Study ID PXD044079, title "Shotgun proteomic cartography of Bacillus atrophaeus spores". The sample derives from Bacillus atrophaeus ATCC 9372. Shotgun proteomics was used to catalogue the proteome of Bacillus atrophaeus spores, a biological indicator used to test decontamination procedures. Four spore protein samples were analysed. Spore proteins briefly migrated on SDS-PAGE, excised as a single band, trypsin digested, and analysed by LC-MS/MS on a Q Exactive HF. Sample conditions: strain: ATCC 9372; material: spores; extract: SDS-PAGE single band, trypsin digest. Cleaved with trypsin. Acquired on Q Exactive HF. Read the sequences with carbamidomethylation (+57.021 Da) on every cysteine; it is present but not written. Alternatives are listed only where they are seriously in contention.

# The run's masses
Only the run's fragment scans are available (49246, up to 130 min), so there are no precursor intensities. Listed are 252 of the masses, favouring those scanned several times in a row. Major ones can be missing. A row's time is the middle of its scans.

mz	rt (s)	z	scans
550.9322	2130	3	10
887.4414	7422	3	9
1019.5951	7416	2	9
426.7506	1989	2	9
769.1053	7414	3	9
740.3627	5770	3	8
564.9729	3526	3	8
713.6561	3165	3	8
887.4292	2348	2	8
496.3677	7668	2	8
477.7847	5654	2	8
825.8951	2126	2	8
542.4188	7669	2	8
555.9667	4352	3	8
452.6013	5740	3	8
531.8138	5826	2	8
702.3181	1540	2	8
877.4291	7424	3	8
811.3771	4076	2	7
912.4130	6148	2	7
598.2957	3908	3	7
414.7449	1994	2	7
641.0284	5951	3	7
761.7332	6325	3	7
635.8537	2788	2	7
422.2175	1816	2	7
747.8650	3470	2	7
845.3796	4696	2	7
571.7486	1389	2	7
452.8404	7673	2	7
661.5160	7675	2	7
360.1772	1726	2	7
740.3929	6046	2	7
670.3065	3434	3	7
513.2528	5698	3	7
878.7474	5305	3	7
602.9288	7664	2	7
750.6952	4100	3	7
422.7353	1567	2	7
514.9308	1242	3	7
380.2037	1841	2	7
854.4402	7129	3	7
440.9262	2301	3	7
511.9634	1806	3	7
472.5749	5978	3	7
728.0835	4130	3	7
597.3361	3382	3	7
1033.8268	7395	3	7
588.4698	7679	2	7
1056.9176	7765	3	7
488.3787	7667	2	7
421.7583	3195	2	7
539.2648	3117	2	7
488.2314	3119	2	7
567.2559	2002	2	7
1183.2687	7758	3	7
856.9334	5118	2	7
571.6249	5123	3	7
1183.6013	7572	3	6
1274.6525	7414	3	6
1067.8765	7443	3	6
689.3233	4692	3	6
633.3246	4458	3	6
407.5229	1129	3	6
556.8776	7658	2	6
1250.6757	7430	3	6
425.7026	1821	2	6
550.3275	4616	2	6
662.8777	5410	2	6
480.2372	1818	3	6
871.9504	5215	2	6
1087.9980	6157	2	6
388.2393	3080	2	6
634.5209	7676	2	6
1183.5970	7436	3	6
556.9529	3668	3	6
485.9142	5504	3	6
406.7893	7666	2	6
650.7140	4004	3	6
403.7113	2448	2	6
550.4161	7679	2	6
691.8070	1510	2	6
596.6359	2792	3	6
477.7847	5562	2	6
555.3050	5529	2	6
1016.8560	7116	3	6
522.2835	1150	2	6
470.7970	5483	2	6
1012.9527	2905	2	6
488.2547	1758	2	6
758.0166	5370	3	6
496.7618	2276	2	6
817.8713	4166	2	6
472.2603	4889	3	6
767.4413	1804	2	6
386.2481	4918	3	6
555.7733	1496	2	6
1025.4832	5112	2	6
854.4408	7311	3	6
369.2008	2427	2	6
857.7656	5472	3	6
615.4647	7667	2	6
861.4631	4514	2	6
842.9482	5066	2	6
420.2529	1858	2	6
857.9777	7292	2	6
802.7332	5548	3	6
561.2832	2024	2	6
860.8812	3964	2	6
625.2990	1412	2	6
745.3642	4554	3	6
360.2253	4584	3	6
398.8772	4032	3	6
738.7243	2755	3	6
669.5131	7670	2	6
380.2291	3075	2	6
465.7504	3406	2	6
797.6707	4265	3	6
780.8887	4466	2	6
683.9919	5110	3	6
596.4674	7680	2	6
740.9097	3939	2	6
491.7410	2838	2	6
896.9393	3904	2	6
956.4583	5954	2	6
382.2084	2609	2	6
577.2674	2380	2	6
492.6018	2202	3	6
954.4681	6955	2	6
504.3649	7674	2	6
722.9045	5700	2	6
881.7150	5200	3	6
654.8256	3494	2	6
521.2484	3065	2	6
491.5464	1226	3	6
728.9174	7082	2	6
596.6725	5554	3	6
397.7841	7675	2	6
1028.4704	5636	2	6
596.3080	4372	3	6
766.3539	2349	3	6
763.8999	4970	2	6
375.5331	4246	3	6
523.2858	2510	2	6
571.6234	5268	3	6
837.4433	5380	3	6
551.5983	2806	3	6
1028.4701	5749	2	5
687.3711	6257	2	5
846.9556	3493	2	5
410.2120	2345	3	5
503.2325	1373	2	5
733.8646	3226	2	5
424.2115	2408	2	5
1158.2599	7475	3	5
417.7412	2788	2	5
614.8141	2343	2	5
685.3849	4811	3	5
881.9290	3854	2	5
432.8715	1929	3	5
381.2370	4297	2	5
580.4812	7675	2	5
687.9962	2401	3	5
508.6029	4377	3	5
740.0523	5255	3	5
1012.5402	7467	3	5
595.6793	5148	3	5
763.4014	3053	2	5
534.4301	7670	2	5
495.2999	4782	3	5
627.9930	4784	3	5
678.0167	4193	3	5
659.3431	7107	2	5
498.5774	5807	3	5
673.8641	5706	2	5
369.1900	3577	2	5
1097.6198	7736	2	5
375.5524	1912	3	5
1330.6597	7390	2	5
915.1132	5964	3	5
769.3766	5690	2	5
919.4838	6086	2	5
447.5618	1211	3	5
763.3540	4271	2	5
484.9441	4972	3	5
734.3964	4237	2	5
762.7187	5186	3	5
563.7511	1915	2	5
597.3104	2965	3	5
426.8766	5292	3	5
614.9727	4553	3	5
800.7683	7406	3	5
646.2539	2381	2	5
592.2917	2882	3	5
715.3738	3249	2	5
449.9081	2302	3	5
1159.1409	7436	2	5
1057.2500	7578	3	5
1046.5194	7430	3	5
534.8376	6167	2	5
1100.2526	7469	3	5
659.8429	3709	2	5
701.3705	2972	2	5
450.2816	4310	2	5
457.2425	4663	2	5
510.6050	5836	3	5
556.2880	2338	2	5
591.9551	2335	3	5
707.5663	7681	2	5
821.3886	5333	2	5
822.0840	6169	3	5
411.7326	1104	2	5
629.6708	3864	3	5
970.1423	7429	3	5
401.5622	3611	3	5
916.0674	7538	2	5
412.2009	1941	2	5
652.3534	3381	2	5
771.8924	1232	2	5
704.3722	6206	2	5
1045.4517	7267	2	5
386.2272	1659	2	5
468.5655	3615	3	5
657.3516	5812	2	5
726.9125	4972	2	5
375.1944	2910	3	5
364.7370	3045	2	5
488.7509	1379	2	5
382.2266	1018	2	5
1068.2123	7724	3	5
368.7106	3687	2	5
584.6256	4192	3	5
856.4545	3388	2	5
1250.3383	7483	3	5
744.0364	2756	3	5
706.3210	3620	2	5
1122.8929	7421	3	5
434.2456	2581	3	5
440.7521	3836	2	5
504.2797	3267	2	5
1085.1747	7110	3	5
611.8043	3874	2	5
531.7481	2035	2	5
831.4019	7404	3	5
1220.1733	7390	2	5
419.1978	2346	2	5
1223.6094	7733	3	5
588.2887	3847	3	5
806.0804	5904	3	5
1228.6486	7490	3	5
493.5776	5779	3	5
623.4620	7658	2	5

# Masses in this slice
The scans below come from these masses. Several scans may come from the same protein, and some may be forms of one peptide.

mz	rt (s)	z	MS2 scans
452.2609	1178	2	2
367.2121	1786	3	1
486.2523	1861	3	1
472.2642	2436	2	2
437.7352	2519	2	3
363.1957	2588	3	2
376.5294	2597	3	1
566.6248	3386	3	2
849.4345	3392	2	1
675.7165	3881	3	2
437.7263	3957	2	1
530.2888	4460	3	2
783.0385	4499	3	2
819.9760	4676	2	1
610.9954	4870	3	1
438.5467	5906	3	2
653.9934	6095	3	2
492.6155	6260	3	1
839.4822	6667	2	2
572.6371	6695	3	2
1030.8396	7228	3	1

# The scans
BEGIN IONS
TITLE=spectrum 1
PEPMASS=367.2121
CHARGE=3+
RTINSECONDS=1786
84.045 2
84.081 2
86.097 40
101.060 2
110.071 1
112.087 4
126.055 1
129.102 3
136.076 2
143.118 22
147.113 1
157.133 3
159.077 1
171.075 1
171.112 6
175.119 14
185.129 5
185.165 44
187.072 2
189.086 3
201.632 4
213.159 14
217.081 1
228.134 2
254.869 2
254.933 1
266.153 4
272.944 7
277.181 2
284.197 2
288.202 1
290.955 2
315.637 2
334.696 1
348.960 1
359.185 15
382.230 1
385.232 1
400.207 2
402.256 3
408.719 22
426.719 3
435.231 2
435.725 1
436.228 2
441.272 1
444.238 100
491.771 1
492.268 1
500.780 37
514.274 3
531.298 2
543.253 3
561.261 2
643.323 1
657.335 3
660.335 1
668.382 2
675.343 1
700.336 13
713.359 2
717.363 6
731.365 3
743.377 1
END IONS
Top hit: VLAVGEEARR
Est. probability: 0.99
From: Cell shape-determining protein MreB (mreB, A0ABN3ZDS0)
Peak assignments:
E-H2O immonium 84.045
L/I immonium 86.097
R-NH3 immonium 112.087
AV-CO internal 143.118
LA-CO internal 157.133
GE-CO internal 159.077
AV internal 171.112
y1 175.119
LA internal 185.129
a2 185.165
GE internal 187.072
y3²⁺ 201.632
b2 213.159
AVG internal 228.134
y4²⁺ 266.153
b3 284.197
y6²⁺ 359.185
y3-NH3 385.232
y7-NH3²⁺ 400.207
y3 402.256
y7²⁺ 408.719
y8-H2O²⁺ 435.231
y8-NH3²⁺ 435.725
y8²⁺ 444.238
y9-H2O²⁺ 491.771
y9-NH3²⁺ 492.268
y9²⁺ 500.780
y4-NH3 514.274
y4 531.298
y5 660.335
y6-NH3 700.336
y6 717.363

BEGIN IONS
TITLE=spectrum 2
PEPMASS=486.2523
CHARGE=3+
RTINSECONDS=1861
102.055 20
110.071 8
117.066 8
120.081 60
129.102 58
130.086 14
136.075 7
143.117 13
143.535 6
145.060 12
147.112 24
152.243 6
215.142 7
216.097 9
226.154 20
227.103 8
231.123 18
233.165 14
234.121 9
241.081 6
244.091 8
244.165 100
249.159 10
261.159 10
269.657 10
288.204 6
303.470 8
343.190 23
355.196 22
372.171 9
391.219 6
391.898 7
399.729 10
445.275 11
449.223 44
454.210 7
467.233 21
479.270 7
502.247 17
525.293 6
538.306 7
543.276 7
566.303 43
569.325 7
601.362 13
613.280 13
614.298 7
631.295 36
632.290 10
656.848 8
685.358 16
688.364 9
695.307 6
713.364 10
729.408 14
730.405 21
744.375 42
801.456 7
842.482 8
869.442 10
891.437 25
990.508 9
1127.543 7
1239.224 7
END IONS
Top hit: SGGKHVFLEEEPK
Est. probability: 0.99
From: Cell shape-determining protein MreB (mreB, A0ABN3ZDS0)
Peak assignments:
E immonium 102.055
H immonium 110.071
a2 117.066
F immonium 120.081
y1-H2O 129.102
y1-NH3 130.086
b2 145.060
y1 147.112
y2-H2O 226.154
EP internal 227.103
FL-CO internal 233.165
b5²⁺ 234.121
y2 244.165
FL internal 261.159
y3-H2O 355.196
b5-H2O 449.223
b5 467.233
y4 502.247
a6 538.306
b6 566.303
y5-H2O 613.280
y5 631.295
y11²⁺ 656.848
y12²⁺ 685.358
b7 713.364
y6 744.375
y7 891.437
y8 990.508

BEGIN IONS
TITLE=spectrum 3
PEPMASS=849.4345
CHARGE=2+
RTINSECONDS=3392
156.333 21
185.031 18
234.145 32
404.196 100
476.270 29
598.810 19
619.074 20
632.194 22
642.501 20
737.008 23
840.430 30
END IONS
Top hit: TATNTTDKEFLLESK
Est. probability: 0.60
From: YodJ (BATR1942_08505, A0ABN3ZAT1), if the peptide is right
Peak assignments:
y2 234.145
y4 476.270
prec-H2O²⁺ 840.430

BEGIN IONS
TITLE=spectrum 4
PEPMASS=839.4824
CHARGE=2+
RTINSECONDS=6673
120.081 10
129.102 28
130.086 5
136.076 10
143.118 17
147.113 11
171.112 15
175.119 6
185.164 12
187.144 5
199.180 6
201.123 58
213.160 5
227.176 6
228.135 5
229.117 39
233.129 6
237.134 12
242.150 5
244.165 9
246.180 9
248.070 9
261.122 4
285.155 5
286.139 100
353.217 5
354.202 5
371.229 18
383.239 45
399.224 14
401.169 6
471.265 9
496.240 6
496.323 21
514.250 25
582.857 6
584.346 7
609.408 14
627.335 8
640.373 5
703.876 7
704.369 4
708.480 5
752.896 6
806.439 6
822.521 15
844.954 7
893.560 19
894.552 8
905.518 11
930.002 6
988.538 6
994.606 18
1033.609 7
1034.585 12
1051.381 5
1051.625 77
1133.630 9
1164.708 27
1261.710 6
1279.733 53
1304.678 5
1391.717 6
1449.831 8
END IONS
Top hit: DIGIDLGTANVLIHVK
Est. probability: 0.99
From: Cell shape-determining protein MreB (mreB, A0ABN3ZDS0)
Peak assignments:
y1-H2O 129.102
y1-NH3 130.086
IG-CO internal 143.118
y1 147.113
IG internal 171.112
VL-CO internal 185.164
LI-CO internal 199.180
a2 201.123
VL internal 213.160
LI internal 227.176
b2 229.117
HV internal 237.134
y2 246.180
ANV internal 285.155
b3 286.139
a4 371.229
y3 383.239
b4 399.224
b5-H2O 496.240
y4 496.323
b5 514.250
y11²⁺ 582.857
y5 609.408
b6 627.335
y12²⁺ 640.373
y6 708.480
y7 822.521
y8 893.560
y9 994.606
y10-H2O 1033.609
y10 1051.625
y11 1164.708
y12 1279.733
y14 1449.831

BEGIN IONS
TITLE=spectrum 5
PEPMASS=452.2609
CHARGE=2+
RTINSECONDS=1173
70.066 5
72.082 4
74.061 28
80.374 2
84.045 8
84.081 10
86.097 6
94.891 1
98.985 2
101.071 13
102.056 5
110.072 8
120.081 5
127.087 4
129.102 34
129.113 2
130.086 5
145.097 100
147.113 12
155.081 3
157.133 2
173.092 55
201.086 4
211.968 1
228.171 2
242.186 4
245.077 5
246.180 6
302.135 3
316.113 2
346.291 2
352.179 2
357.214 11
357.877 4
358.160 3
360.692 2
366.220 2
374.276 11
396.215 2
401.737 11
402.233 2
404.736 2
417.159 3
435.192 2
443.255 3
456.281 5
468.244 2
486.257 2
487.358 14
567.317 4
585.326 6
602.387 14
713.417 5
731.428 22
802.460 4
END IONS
Top hit: TAEDIKVK
Est. probability: 0.99
From: Cell shape-determining protein MreB (mreB, A0ABN3ZDS0)
Peak assignments:
V immonium 72.082
a1 74.061
E-H2O immonium 84.045
K-NH3 immonium 84.081
L/I immonium 86.097
E immonium 102.056
y1-H2O 129.102
y1-NH3 130.086
a2 145.097
y1 147.113
b2-H2O 155.081
b2 173.092
AE internal 201.086
y2-H2O 228.171
IK internal 242.186
ED internal 245.077
y2 246.180
b3 302.135
AED internal 316.113
y6-H2O²⁺ 357.214
EDI internal 358.160
y6²⁺ 366.220
y3 374.276
y7²⁺ 401.737
b4 417.159
prec-H2O²⁺ 443.255
DIKV internal 456.281
EDIK internal 486.257
y4 487.358
y5 602.387
y6-H2O 713.417
y6 731.428
y7 802.460

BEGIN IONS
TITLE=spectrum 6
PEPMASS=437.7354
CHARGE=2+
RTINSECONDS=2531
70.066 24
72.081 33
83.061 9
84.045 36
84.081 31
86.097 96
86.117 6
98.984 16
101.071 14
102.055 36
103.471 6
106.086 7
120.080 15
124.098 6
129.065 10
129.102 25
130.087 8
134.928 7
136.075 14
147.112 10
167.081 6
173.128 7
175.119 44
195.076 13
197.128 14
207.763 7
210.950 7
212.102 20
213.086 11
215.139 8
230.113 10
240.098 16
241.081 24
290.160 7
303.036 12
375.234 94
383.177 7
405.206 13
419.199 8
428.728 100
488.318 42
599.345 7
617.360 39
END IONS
Top hit: QEEISIR
Est. probability: 0.98
From: Cell shape-determining protein MreB (mreB, A0ABN3ZDS0)
Peak assignments:
E-H2O immonium 84.045
L/I immonium 86.097
a1 101.071
E immonium 102.055
y1 175.119
a2 230.113
b2-H2O 240.098
b2-NH3 241.081
y3 375.234
prec-H2O²⁺ 428.728
y4 488.318
y5-H2O 599.345
y5 617.360

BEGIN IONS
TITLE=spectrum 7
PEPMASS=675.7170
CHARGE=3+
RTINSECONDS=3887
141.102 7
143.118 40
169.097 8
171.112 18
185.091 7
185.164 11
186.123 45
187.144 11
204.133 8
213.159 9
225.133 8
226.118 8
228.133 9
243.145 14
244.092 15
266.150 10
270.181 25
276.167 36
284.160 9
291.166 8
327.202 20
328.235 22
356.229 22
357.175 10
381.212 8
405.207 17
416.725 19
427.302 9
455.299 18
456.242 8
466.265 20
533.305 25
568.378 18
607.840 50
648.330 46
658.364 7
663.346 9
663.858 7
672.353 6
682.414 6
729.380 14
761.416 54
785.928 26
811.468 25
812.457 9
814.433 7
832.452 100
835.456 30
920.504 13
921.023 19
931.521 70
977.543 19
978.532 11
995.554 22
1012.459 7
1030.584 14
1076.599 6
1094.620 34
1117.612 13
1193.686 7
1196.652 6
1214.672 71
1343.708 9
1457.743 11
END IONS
Top hit: GKGIVLNEPSVVALDKNSGK
Est. probability: 0.99
From: Cell shape-determining protein MreB (mreB, A0ABN3ZDS0)
Peak assignments:
GI-CO internal 143.118
b2-NH3 169.097
GI internal 171.112
PS internal 185.091
IV-CO internal 185.164
b2 186.123
y2 204.133
IV internal 213.159
b3-H2O 225.133
b3-NH3 226.118
LN internal 228.133
b3 243.145
NE internal 244.092
PSV-H2O internal 266.150
GIV internal 270.181
PSV internal 284.160
y3 291.166
VLN internal 327.202
a4 328.235
b4 356.229
LNE internal 357.175
y7²⁺ 381.212
y4 405.207
y8²⁺ 416.725
a5 427.302
b5 455.299
VLNE internal 456.242
y9²⁺ 466.265
y5 533.305
b6 568.378
y12²⁺ 607.840
y6 648.330
y13-H2O²⁺ 663.346
y13-NH3²⁺ 663.858
y13²⁺ 672.353
b7 682.414
y14²⁺ 729.380
y7 761.416
y15²⁺ 785.928
b8 811.468
y8-H2O 814.433
y8 832.452
y16²⁺ 835.456
y18²⁺ 920.504
y9 931.521
b10-H2O 977.543
b10-NH3 978.532
b10 995.554
y10 1030.584
b11-H2O 1076.599
b11 1094.620
y11 1117.612
b12 1193.686
y12-H2O 1196.652
y12 1214.672
y13 1343.708
y14 1457.743

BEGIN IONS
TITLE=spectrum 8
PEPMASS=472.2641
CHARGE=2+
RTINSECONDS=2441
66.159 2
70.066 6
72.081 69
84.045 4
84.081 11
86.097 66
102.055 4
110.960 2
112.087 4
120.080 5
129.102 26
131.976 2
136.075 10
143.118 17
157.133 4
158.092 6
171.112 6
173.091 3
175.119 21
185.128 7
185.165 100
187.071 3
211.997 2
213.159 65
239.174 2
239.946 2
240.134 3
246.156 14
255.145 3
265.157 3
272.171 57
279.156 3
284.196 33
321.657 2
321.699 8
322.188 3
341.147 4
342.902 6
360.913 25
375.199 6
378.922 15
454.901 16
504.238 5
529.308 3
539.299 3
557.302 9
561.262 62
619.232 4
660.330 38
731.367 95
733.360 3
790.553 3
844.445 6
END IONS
Relative to scan 1, this peptide measures about 156.10 Da lighter. Shared peaks include scan 1's b2, b3 and y1. Shifted by that mass: that scan's y3 to 246.156 (y2 here), y4 to 375.199 (y3 here), y5 to 504.238 (y4 here), y6 to 561.262 (y5 here).
Top hit: VLAVGEEAR
Est. probability: 0.99
From: Cell shape-determining protein MreB (mreB, A0ABN3ZDS0)
Peak assignments:
V immonium 72.081
E-H2O immonium 84.045
L/I immonium 86.097
E immonium 102.055
R-NH3 immonium 112.087
AV-CO internal 143.118
LA-CO internal 157.133
y1-NH3 158.092
AV internal 171.112
y1 175.119
LA internal 185.128
a2 185.165
GE internal 187.071
b2 213.159
y2 246.156
b3 284.196
y3 375.199
y4 504.238
y5 561.262
y6 660.330
y7 731.367
y8 844.445

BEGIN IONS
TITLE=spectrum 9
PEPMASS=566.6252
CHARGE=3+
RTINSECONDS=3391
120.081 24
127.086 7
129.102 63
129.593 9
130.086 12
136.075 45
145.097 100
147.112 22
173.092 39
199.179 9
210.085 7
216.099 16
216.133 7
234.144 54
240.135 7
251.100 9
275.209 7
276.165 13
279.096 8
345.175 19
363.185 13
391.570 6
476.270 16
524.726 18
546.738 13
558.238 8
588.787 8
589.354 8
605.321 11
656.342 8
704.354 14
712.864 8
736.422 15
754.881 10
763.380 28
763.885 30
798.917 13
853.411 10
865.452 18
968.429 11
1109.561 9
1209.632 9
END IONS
Top hit: TATNTTDKEFLLESK
Est. probability: 0.99
From: YodJ (BATR1942_08505, A0ABN3ZAT1)
Peak assignments:
F immonium 120.081
y1-H2O 129.102
y1-NH3 130.086
a2 145.097
y1 147.112
b2 173.092
TN internal 216.099
y2-H2O 216.133
y2 234.144
y3-H2O 345.175
y3 363.185
y4 476.270
y5 589.354
y10²⁺ 605.321
y12-NH3²⁺ 704.354
y12²⁺ 712.864
y6 736.422
y13-NH3²⁺ 754.881
y10 1209.632

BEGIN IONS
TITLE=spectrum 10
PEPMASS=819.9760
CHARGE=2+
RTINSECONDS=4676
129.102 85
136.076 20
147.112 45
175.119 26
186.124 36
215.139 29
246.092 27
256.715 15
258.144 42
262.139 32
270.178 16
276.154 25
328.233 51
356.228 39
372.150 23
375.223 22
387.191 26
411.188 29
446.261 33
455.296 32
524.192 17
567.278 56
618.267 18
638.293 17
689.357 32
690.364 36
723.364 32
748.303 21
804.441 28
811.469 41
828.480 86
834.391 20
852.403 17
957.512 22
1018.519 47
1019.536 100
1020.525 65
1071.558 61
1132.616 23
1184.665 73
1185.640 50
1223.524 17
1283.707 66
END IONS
Compared with scan 7, the neutral mass is about 386.19 Da lighter. The peaks in common include that scan's b2, b4, b5 and b8. Shifted by that mass: that scan's y5 to 147.112 (y1 here), y6 to 262.139 (y2 here), y7 to 375.223 (y3 here), y8 to 446.261 (y4 here), y12 to 828.480 (y8 here).
Top hit: GKGIVLNEPSVVALDK
Est. probability: 0.99
From: Cell shape-determining protein MreB (mreB, A0ABN3ZDS0)
Peak assignments:
y1-H2O 129.102
y1 147.112
b2 186.124
y2 262.139
GIV internal 270.178
a4 328.233
b4 356.228
y3 375.223
y4 446.261
b5 455.296
b8 811.469
y8 828.480
y9 957.512
y10 1071.558
y11 1184.665
y12 1283.707

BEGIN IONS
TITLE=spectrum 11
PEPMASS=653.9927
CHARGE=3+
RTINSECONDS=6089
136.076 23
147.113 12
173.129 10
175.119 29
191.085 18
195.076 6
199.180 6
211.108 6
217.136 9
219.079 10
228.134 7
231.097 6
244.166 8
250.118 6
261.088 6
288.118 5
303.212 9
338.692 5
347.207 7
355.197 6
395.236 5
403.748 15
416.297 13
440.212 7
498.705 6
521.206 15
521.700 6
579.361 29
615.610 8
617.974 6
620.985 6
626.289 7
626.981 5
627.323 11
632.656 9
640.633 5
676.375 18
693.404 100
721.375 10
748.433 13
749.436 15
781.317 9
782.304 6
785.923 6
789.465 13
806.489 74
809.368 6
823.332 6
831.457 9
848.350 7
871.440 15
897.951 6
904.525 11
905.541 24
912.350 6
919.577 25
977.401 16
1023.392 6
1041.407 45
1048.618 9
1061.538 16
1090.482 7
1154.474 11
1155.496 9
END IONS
Top hit: M(+15.99)AGDKFDMEILNYIKR
Est. probability: 0.99
From: Cell shape-determining protein MreB (mreB, A0ABN3ZDS0)
Peak assignments:
Y immonium 136.076
y1 175.119
a2 191.085
b2 219.079
LN internal 228.134
ME internal 261.088
y2 303.212
y5-NH3²⁺ 338.692
y5²⁺ 347.207
y6-NH3²⁺ 395.236
y6²⁺ 403.748
y3 416.297
b9²⁺ 521.206
y4 579.361
prec-CH4SO³⁺ 632.656
y5-NH3 676.375
y5 693.404
y11²⁺ 721.375
b7 781.317
y6-NH3 789.465
y6 806.489
y14²⁺ 871.440
y15-H2O²⁺ 897.951
b8 912.350
y7 919.577
b9-CH4SO 977.401
b9-H2O 1023.392
b9 1041.407
y8 1048.618
b10-CH4SO 1090.482
b10 1154.474

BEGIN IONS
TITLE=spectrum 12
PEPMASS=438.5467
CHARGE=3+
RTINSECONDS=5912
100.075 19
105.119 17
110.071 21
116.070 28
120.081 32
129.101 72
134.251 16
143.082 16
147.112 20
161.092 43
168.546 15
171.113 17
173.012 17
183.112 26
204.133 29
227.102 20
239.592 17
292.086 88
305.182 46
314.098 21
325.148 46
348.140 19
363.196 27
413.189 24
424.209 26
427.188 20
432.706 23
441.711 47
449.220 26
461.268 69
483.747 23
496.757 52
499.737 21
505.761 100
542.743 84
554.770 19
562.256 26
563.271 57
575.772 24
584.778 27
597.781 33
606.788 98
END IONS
Top hit: no reliable match

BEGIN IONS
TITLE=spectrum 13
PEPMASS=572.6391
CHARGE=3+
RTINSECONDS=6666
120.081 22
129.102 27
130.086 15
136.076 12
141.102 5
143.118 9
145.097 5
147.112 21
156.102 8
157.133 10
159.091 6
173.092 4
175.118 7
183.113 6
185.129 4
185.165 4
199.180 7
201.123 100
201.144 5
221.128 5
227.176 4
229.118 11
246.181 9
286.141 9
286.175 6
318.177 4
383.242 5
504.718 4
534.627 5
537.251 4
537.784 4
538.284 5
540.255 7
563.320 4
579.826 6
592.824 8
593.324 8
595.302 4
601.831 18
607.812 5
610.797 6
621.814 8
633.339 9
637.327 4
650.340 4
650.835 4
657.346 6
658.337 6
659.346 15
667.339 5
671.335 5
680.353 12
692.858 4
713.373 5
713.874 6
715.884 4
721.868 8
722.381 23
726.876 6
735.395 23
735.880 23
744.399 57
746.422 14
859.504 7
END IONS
Top hit: no reliable match

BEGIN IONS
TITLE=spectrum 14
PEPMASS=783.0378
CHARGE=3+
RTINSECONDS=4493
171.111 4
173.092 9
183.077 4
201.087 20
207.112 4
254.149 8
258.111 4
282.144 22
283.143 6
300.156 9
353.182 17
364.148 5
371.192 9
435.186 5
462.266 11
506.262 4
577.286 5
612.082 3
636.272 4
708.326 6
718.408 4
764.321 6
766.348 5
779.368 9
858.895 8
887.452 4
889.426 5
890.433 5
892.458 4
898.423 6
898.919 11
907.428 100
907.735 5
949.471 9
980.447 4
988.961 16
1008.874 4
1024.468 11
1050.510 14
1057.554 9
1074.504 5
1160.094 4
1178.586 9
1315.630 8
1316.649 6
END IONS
Top hit: EAVAYPGQSEHQTGLAMDISSR
Est. probability: 0.99
From: YodJ (BATR1942_08505, A0ABN3ZAT1)
Peak assignments:
AV internal 171.111
a2 173.092
b2-H2O 183.077
b2 201.087
b3-H2O 282.144
b3 300.156
b4-H2O 353.182
b4 371.192
y4 462.266
y5 577.286
PGQSEH internal 636.272
y6 708.326
y14²⁺ 766.348
y7 779.368
y16²⁺ 858.895
y8 892.458
y17-H2O²⁺ 898.423
y17-NH3²⁺ 898.919
y17²⁺ 907.428
y9 949.471
y18-NH3²⁺ 980.447
y18²⁺ 988.961
y19²⁺ 1024.468
y10 1050.510
y11 1178.586
y12 1315.630

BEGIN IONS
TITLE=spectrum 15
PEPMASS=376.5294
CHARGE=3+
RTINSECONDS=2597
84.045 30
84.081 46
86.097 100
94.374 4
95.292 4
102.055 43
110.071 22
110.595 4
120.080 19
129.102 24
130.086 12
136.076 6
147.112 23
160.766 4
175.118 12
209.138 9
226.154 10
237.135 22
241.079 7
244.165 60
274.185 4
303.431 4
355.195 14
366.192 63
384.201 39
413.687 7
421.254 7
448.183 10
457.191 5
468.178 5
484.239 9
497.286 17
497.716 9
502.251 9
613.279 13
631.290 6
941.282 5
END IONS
Compared with scan 2, the neutral mass is about 329.17 Da lighter. The peaks in common include that scan's y1, y2, y4 and y5. Shifted by that mass: that scan's b6 to 237.135 (b2 here), b7 to 384.201 (b3 here).
Top hit: HVFLEEEPK
Est. probability: 0.99
From: Cell shape-determining protein MreB (mreB, A0ABN3ZDS0)
Peak assignments:
E-H2O immonium 84.045
K-NH3 immonium 84.081
L/I immonium 86.097
E immonium 102.055
H immonium 110.071
F immonium 120.080
y1-H2O 129.102
y1-NH3 130.086
y1 147.112
a2 209.138
y2-H2O 226.154
b2 237.135
y2 244.165
y3-H2O 355.195
b3-H2O 366.192
b3 384.201
y4-H2O 484.239
b4 497.286
y4 502.251
y5-H2O 613.279
y5 631.290

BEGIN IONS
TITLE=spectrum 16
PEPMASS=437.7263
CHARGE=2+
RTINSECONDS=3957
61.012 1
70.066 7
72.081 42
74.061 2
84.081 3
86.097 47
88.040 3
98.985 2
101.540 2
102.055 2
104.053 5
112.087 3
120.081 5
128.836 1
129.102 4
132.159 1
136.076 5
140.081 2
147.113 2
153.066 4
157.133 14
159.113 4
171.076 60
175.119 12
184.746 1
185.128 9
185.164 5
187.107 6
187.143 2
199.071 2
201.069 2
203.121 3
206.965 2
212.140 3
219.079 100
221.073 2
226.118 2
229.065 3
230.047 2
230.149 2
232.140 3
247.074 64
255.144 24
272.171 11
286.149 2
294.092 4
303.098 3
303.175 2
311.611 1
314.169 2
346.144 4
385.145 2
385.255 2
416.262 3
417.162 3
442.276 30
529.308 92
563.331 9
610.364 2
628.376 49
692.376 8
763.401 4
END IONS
Top hit: DMVSGLPR
Est. probability: 0.99
From: Cell shape-determining protein MreB (mreB, A0ABN3ZDS0)
Peak assignments:
P immonium 70.066
V immonium 72.081
L/I immonium 86.097
a1 88.040
M immonium 104.053
R-NH3 immonium 112.087
VS-CO internal 159.113
y1 175.119
VS internal 187.107
a2 219.079
b2-H2O 229.065
b2 247.074
y2-NH3 255.144
y2 272.171
b3 346.144
y3 385.255
y4 442.276
y5 529.308
y6-H2O 610.364
y6 628.376

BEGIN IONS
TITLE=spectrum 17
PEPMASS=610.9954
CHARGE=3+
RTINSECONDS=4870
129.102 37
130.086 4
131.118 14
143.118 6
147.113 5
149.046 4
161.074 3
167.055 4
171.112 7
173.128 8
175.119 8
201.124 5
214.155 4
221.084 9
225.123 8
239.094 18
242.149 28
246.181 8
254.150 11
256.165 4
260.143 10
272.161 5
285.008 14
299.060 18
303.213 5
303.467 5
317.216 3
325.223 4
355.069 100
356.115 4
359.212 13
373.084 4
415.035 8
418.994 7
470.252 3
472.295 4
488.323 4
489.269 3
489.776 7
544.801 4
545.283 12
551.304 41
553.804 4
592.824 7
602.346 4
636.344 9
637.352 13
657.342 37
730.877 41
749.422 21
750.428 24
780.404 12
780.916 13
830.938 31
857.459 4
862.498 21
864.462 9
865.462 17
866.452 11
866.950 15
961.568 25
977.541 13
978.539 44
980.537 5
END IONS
Top hit: VATVFPDARQEEISIR
Est. probability: 0.99
From: Cell shape-determining protein MreB (mreB, A0ABN3ZDS0)
Peak assignments:
a2 143.118
b2 171.112
y1 175.119
b3-H2O 254.150
b3 272.161
b9-H2O²⁺ 470.252
y4 488.323
y9²⁺ 551.304
y11²⁺ 657.342
y12²⁺ 730.877
y13²⁺ 780.404
y14²⁺ 830.938
y15²⁺ 866.452
y15²⁺ iso1 866.950

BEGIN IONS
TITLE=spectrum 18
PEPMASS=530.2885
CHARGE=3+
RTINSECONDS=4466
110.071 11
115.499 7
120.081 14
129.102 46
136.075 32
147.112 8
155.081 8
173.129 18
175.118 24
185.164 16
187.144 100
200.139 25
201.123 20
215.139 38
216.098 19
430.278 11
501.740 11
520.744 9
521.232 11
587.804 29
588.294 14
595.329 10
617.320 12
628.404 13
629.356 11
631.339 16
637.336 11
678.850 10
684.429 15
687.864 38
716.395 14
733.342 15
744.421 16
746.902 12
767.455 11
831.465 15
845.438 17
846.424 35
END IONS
Top hit: TITVNSKEVEEALR
Est. probability: 0.99
From: Cell shape-determining protein MreB (mreB, A0ABN3ZDS0)
Peak assignments:
TV-CO internal 173.129
y1 175.118
a2 187.144
TV internal 201.123
b2 215.139
y10²⁺ 587.804
y5 617.320
y11²⁺ 637.336
y12-H2O²⁺ 678.850
y12²⁺ 687.864
y6 716.395
b7 744.421
y7 845.438

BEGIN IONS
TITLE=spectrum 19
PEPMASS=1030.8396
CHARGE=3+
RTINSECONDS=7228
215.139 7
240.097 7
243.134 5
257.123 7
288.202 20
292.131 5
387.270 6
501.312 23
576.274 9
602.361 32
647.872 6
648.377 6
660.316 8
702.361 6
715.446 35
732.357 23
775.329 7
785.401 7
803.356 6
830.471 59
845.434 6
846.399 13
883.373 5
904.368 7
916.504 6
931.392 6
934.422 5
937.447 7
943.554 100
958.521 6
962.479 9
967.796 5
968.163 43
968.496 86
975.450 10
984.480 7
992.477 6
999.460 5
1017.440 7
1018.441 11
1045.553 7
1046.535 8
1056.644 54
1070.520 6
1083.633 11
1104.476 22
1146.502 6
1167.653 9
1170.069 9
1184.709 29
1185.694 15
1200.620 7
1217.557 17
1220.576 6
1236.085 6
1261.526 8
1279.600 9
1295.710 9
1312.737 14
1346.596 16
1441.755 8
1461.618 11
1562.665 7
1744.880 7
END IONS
Top hit: TVSDKEWEEIEDTSEQQILDLTNVIR
Est. probability: 0.99
From: CAP domain-containing protein (BATR1942_05255, A0ABN3Z8U8)
Peak assignments:
LT internal 215.139
EI internal 243.134
QQ internal 257.123
y2 288.202
y3 387.270
y4 501.312
y5 602.361
y11-H2O²⁺ 647.872
y11-NH3²⁺ 648.377
b6 660.316
y6 715.446
y7 830.471
b7 846.399
y8 943.554
b8 975.450
y9 1056.644
b9 1104.476
y10-NH3 1167.653
y10 1184.709
b10 1217.557
b21-H2O²⁺ 1236.085
y11-NH3 1295.710
y11 1312.737
b11 1346.596
b12 1461.618
b13 1562.665
y15 1744.880

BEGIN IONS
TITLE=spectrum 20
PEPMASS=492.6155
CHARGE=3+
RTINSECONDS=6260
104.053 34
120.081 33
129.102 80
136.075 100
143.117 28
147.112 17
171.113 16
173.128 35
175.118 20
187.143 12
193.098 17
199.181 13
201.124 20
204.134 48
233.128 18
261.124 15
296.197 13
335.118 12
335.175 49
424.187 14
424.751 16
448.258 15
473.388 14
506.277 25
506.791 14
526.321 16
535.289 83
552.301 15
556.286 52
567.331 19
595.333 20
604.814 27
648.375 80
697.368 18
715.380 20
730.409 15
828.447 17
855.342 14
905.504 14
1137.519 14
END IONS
Top hit: IKMPTSGLLSLMGK
Est. probability: 0.99
From: CAP domain-containing protein (BATR1942_05255, A0ABN3Z8U8)
Peak assignments:
M immonium 104.053
y1-H2O 129.102
y1 147.112
y2 204.134
y3 335.175
y4 448.258
b10-NH3²⁺ 506.277
y5 535.289
y6 648.375
b7-H2O 697.368
b7 715.380
y9 905.504

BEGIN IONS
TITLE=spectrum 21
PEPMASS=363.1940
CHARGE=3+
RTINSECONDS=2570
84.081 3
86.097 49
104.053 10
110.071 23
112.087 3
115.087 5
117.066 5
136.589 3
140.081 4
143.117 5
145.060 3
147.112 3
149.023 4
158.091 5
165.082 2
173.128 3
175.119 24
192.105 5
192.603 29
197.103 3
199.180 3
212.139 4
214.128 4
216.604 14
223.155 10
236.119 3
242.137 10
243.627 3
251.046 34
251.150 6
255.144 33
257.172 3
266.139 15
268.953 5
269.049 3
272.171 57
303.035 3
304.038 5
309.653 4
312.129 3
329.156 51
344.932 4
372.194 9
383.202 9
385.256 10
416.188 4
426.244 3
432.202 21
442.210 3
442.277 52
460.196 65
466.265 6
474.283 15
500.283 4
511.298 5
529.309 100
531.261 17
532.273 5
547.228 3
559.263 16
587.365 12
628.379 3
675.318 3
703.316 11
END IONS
Relative to scan 16, the neutral mass is about 213.12 Da heavier. Recurring here: that scan's y1, y2, y3, y4, y5 and y6. Shifted by that mass: scan 16's b2 to 460.196 (b4 here), b3 to 559.263 (b5 here).
Top hit: GRDMVSGLPR
Est. probability: 0.99
From: Cell shape-determining protein MreB (mreB, A0ABN3ZDS0)
Peak assignments:
L/I immonium 86.097
M immonium 104.053
R-NH3 immonium 112.087
SG-CO internal 117.066
y2²⁺ 136.589
SG internal 145.060
y1-NH3 158.091
b3²⁺ 165.082
y1 175.119
b2-NH3 197.103
b2 214.128
y2-NH3 255.144
y2 272.171
b3-NH3 312.129
b3 329.156
y3 385.256
a4 432.202
y4 442.277
b4 460.196
y5-H2O 511.298
y5 529.309
b5 559.263
y6 628.379
a7 675.318
b7 703.316

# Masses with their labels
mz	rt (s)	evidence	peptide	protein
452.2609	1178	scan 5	TAEDIKVK	mreB
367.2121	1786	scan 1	VLAVGEEARR	mreB
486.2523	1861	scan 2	SGGKHVFLEEEPK	mreB
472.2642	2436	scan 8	VLAVGEEAR	mreB
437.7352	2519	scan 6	QEEISIR	mreB
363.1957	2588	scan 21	GRDMVSGLPR	mreB
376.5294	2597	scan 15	HVFLEEEPK	mreB
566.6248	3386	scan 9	TATNTTDKEFLLESK	YodJ (A0ABN3ZAT1)
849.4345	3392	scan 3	TATNTTDKEFLLESK (uncertain)	YodJ (A0ABN3ZAT1), if the peptide is right
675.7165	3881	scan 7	GKGIVLNEPSVVALDKNSGK	mreB
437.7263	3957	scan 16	DMVSGLPR	mreB
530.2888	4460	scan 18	TITVNSKEVEEALR	mreB
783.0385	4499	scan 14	EAVAYPGQSEHQTGLAMDISSR	YodJ (A0ABN3ZAT1)
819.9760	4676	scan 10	GKGIVLNEPSVVALDK	mreB
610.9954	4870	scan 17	VATVFPDARQEEISIR	mreB
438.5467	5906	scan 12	no label	-
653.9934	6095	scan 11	M(+15.99)AGDKFDMEILNYIKR	mreB
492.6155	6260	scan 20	IKMPTSGLLSLMGK	CAP domain-containing protein (A0ABN3Z8U8)
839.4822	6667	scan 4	DIGIDLGTANVLIHVK	mreB
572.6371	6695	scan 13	no label	-
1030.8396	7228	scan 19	TVSDKEWEEIEDTSEQQILDLTNVIR	CAP domain-containing protein (A0ABN3Z8U8)

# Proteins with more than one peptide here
- Scans 1, 2, 4, 5, 6, 7, 8, 10, 11, 15, 16, 17, 18 and 21: 14 peptides of Cell shape-determining protein MreB (mreB, A0ABN3ZDS0). These scans cover residues 5-50, 121-133, 177-192 and 202-249 of its 333 residues.
- Scans 9 and 14: 2 peptides of YodJ (BATR1942_08505, A0ABN3ZAT1). These scans cover residues 75-89 and 198-219 of its 296 residues. Scan 3 may belong here too.
- Scans 19 and 20: 2 peptides of CAP domain-containing protein (BATR1942_05255, A0ABN3Z8U8). These scans cover residues 50-63 and 213-238 of its 345 residues.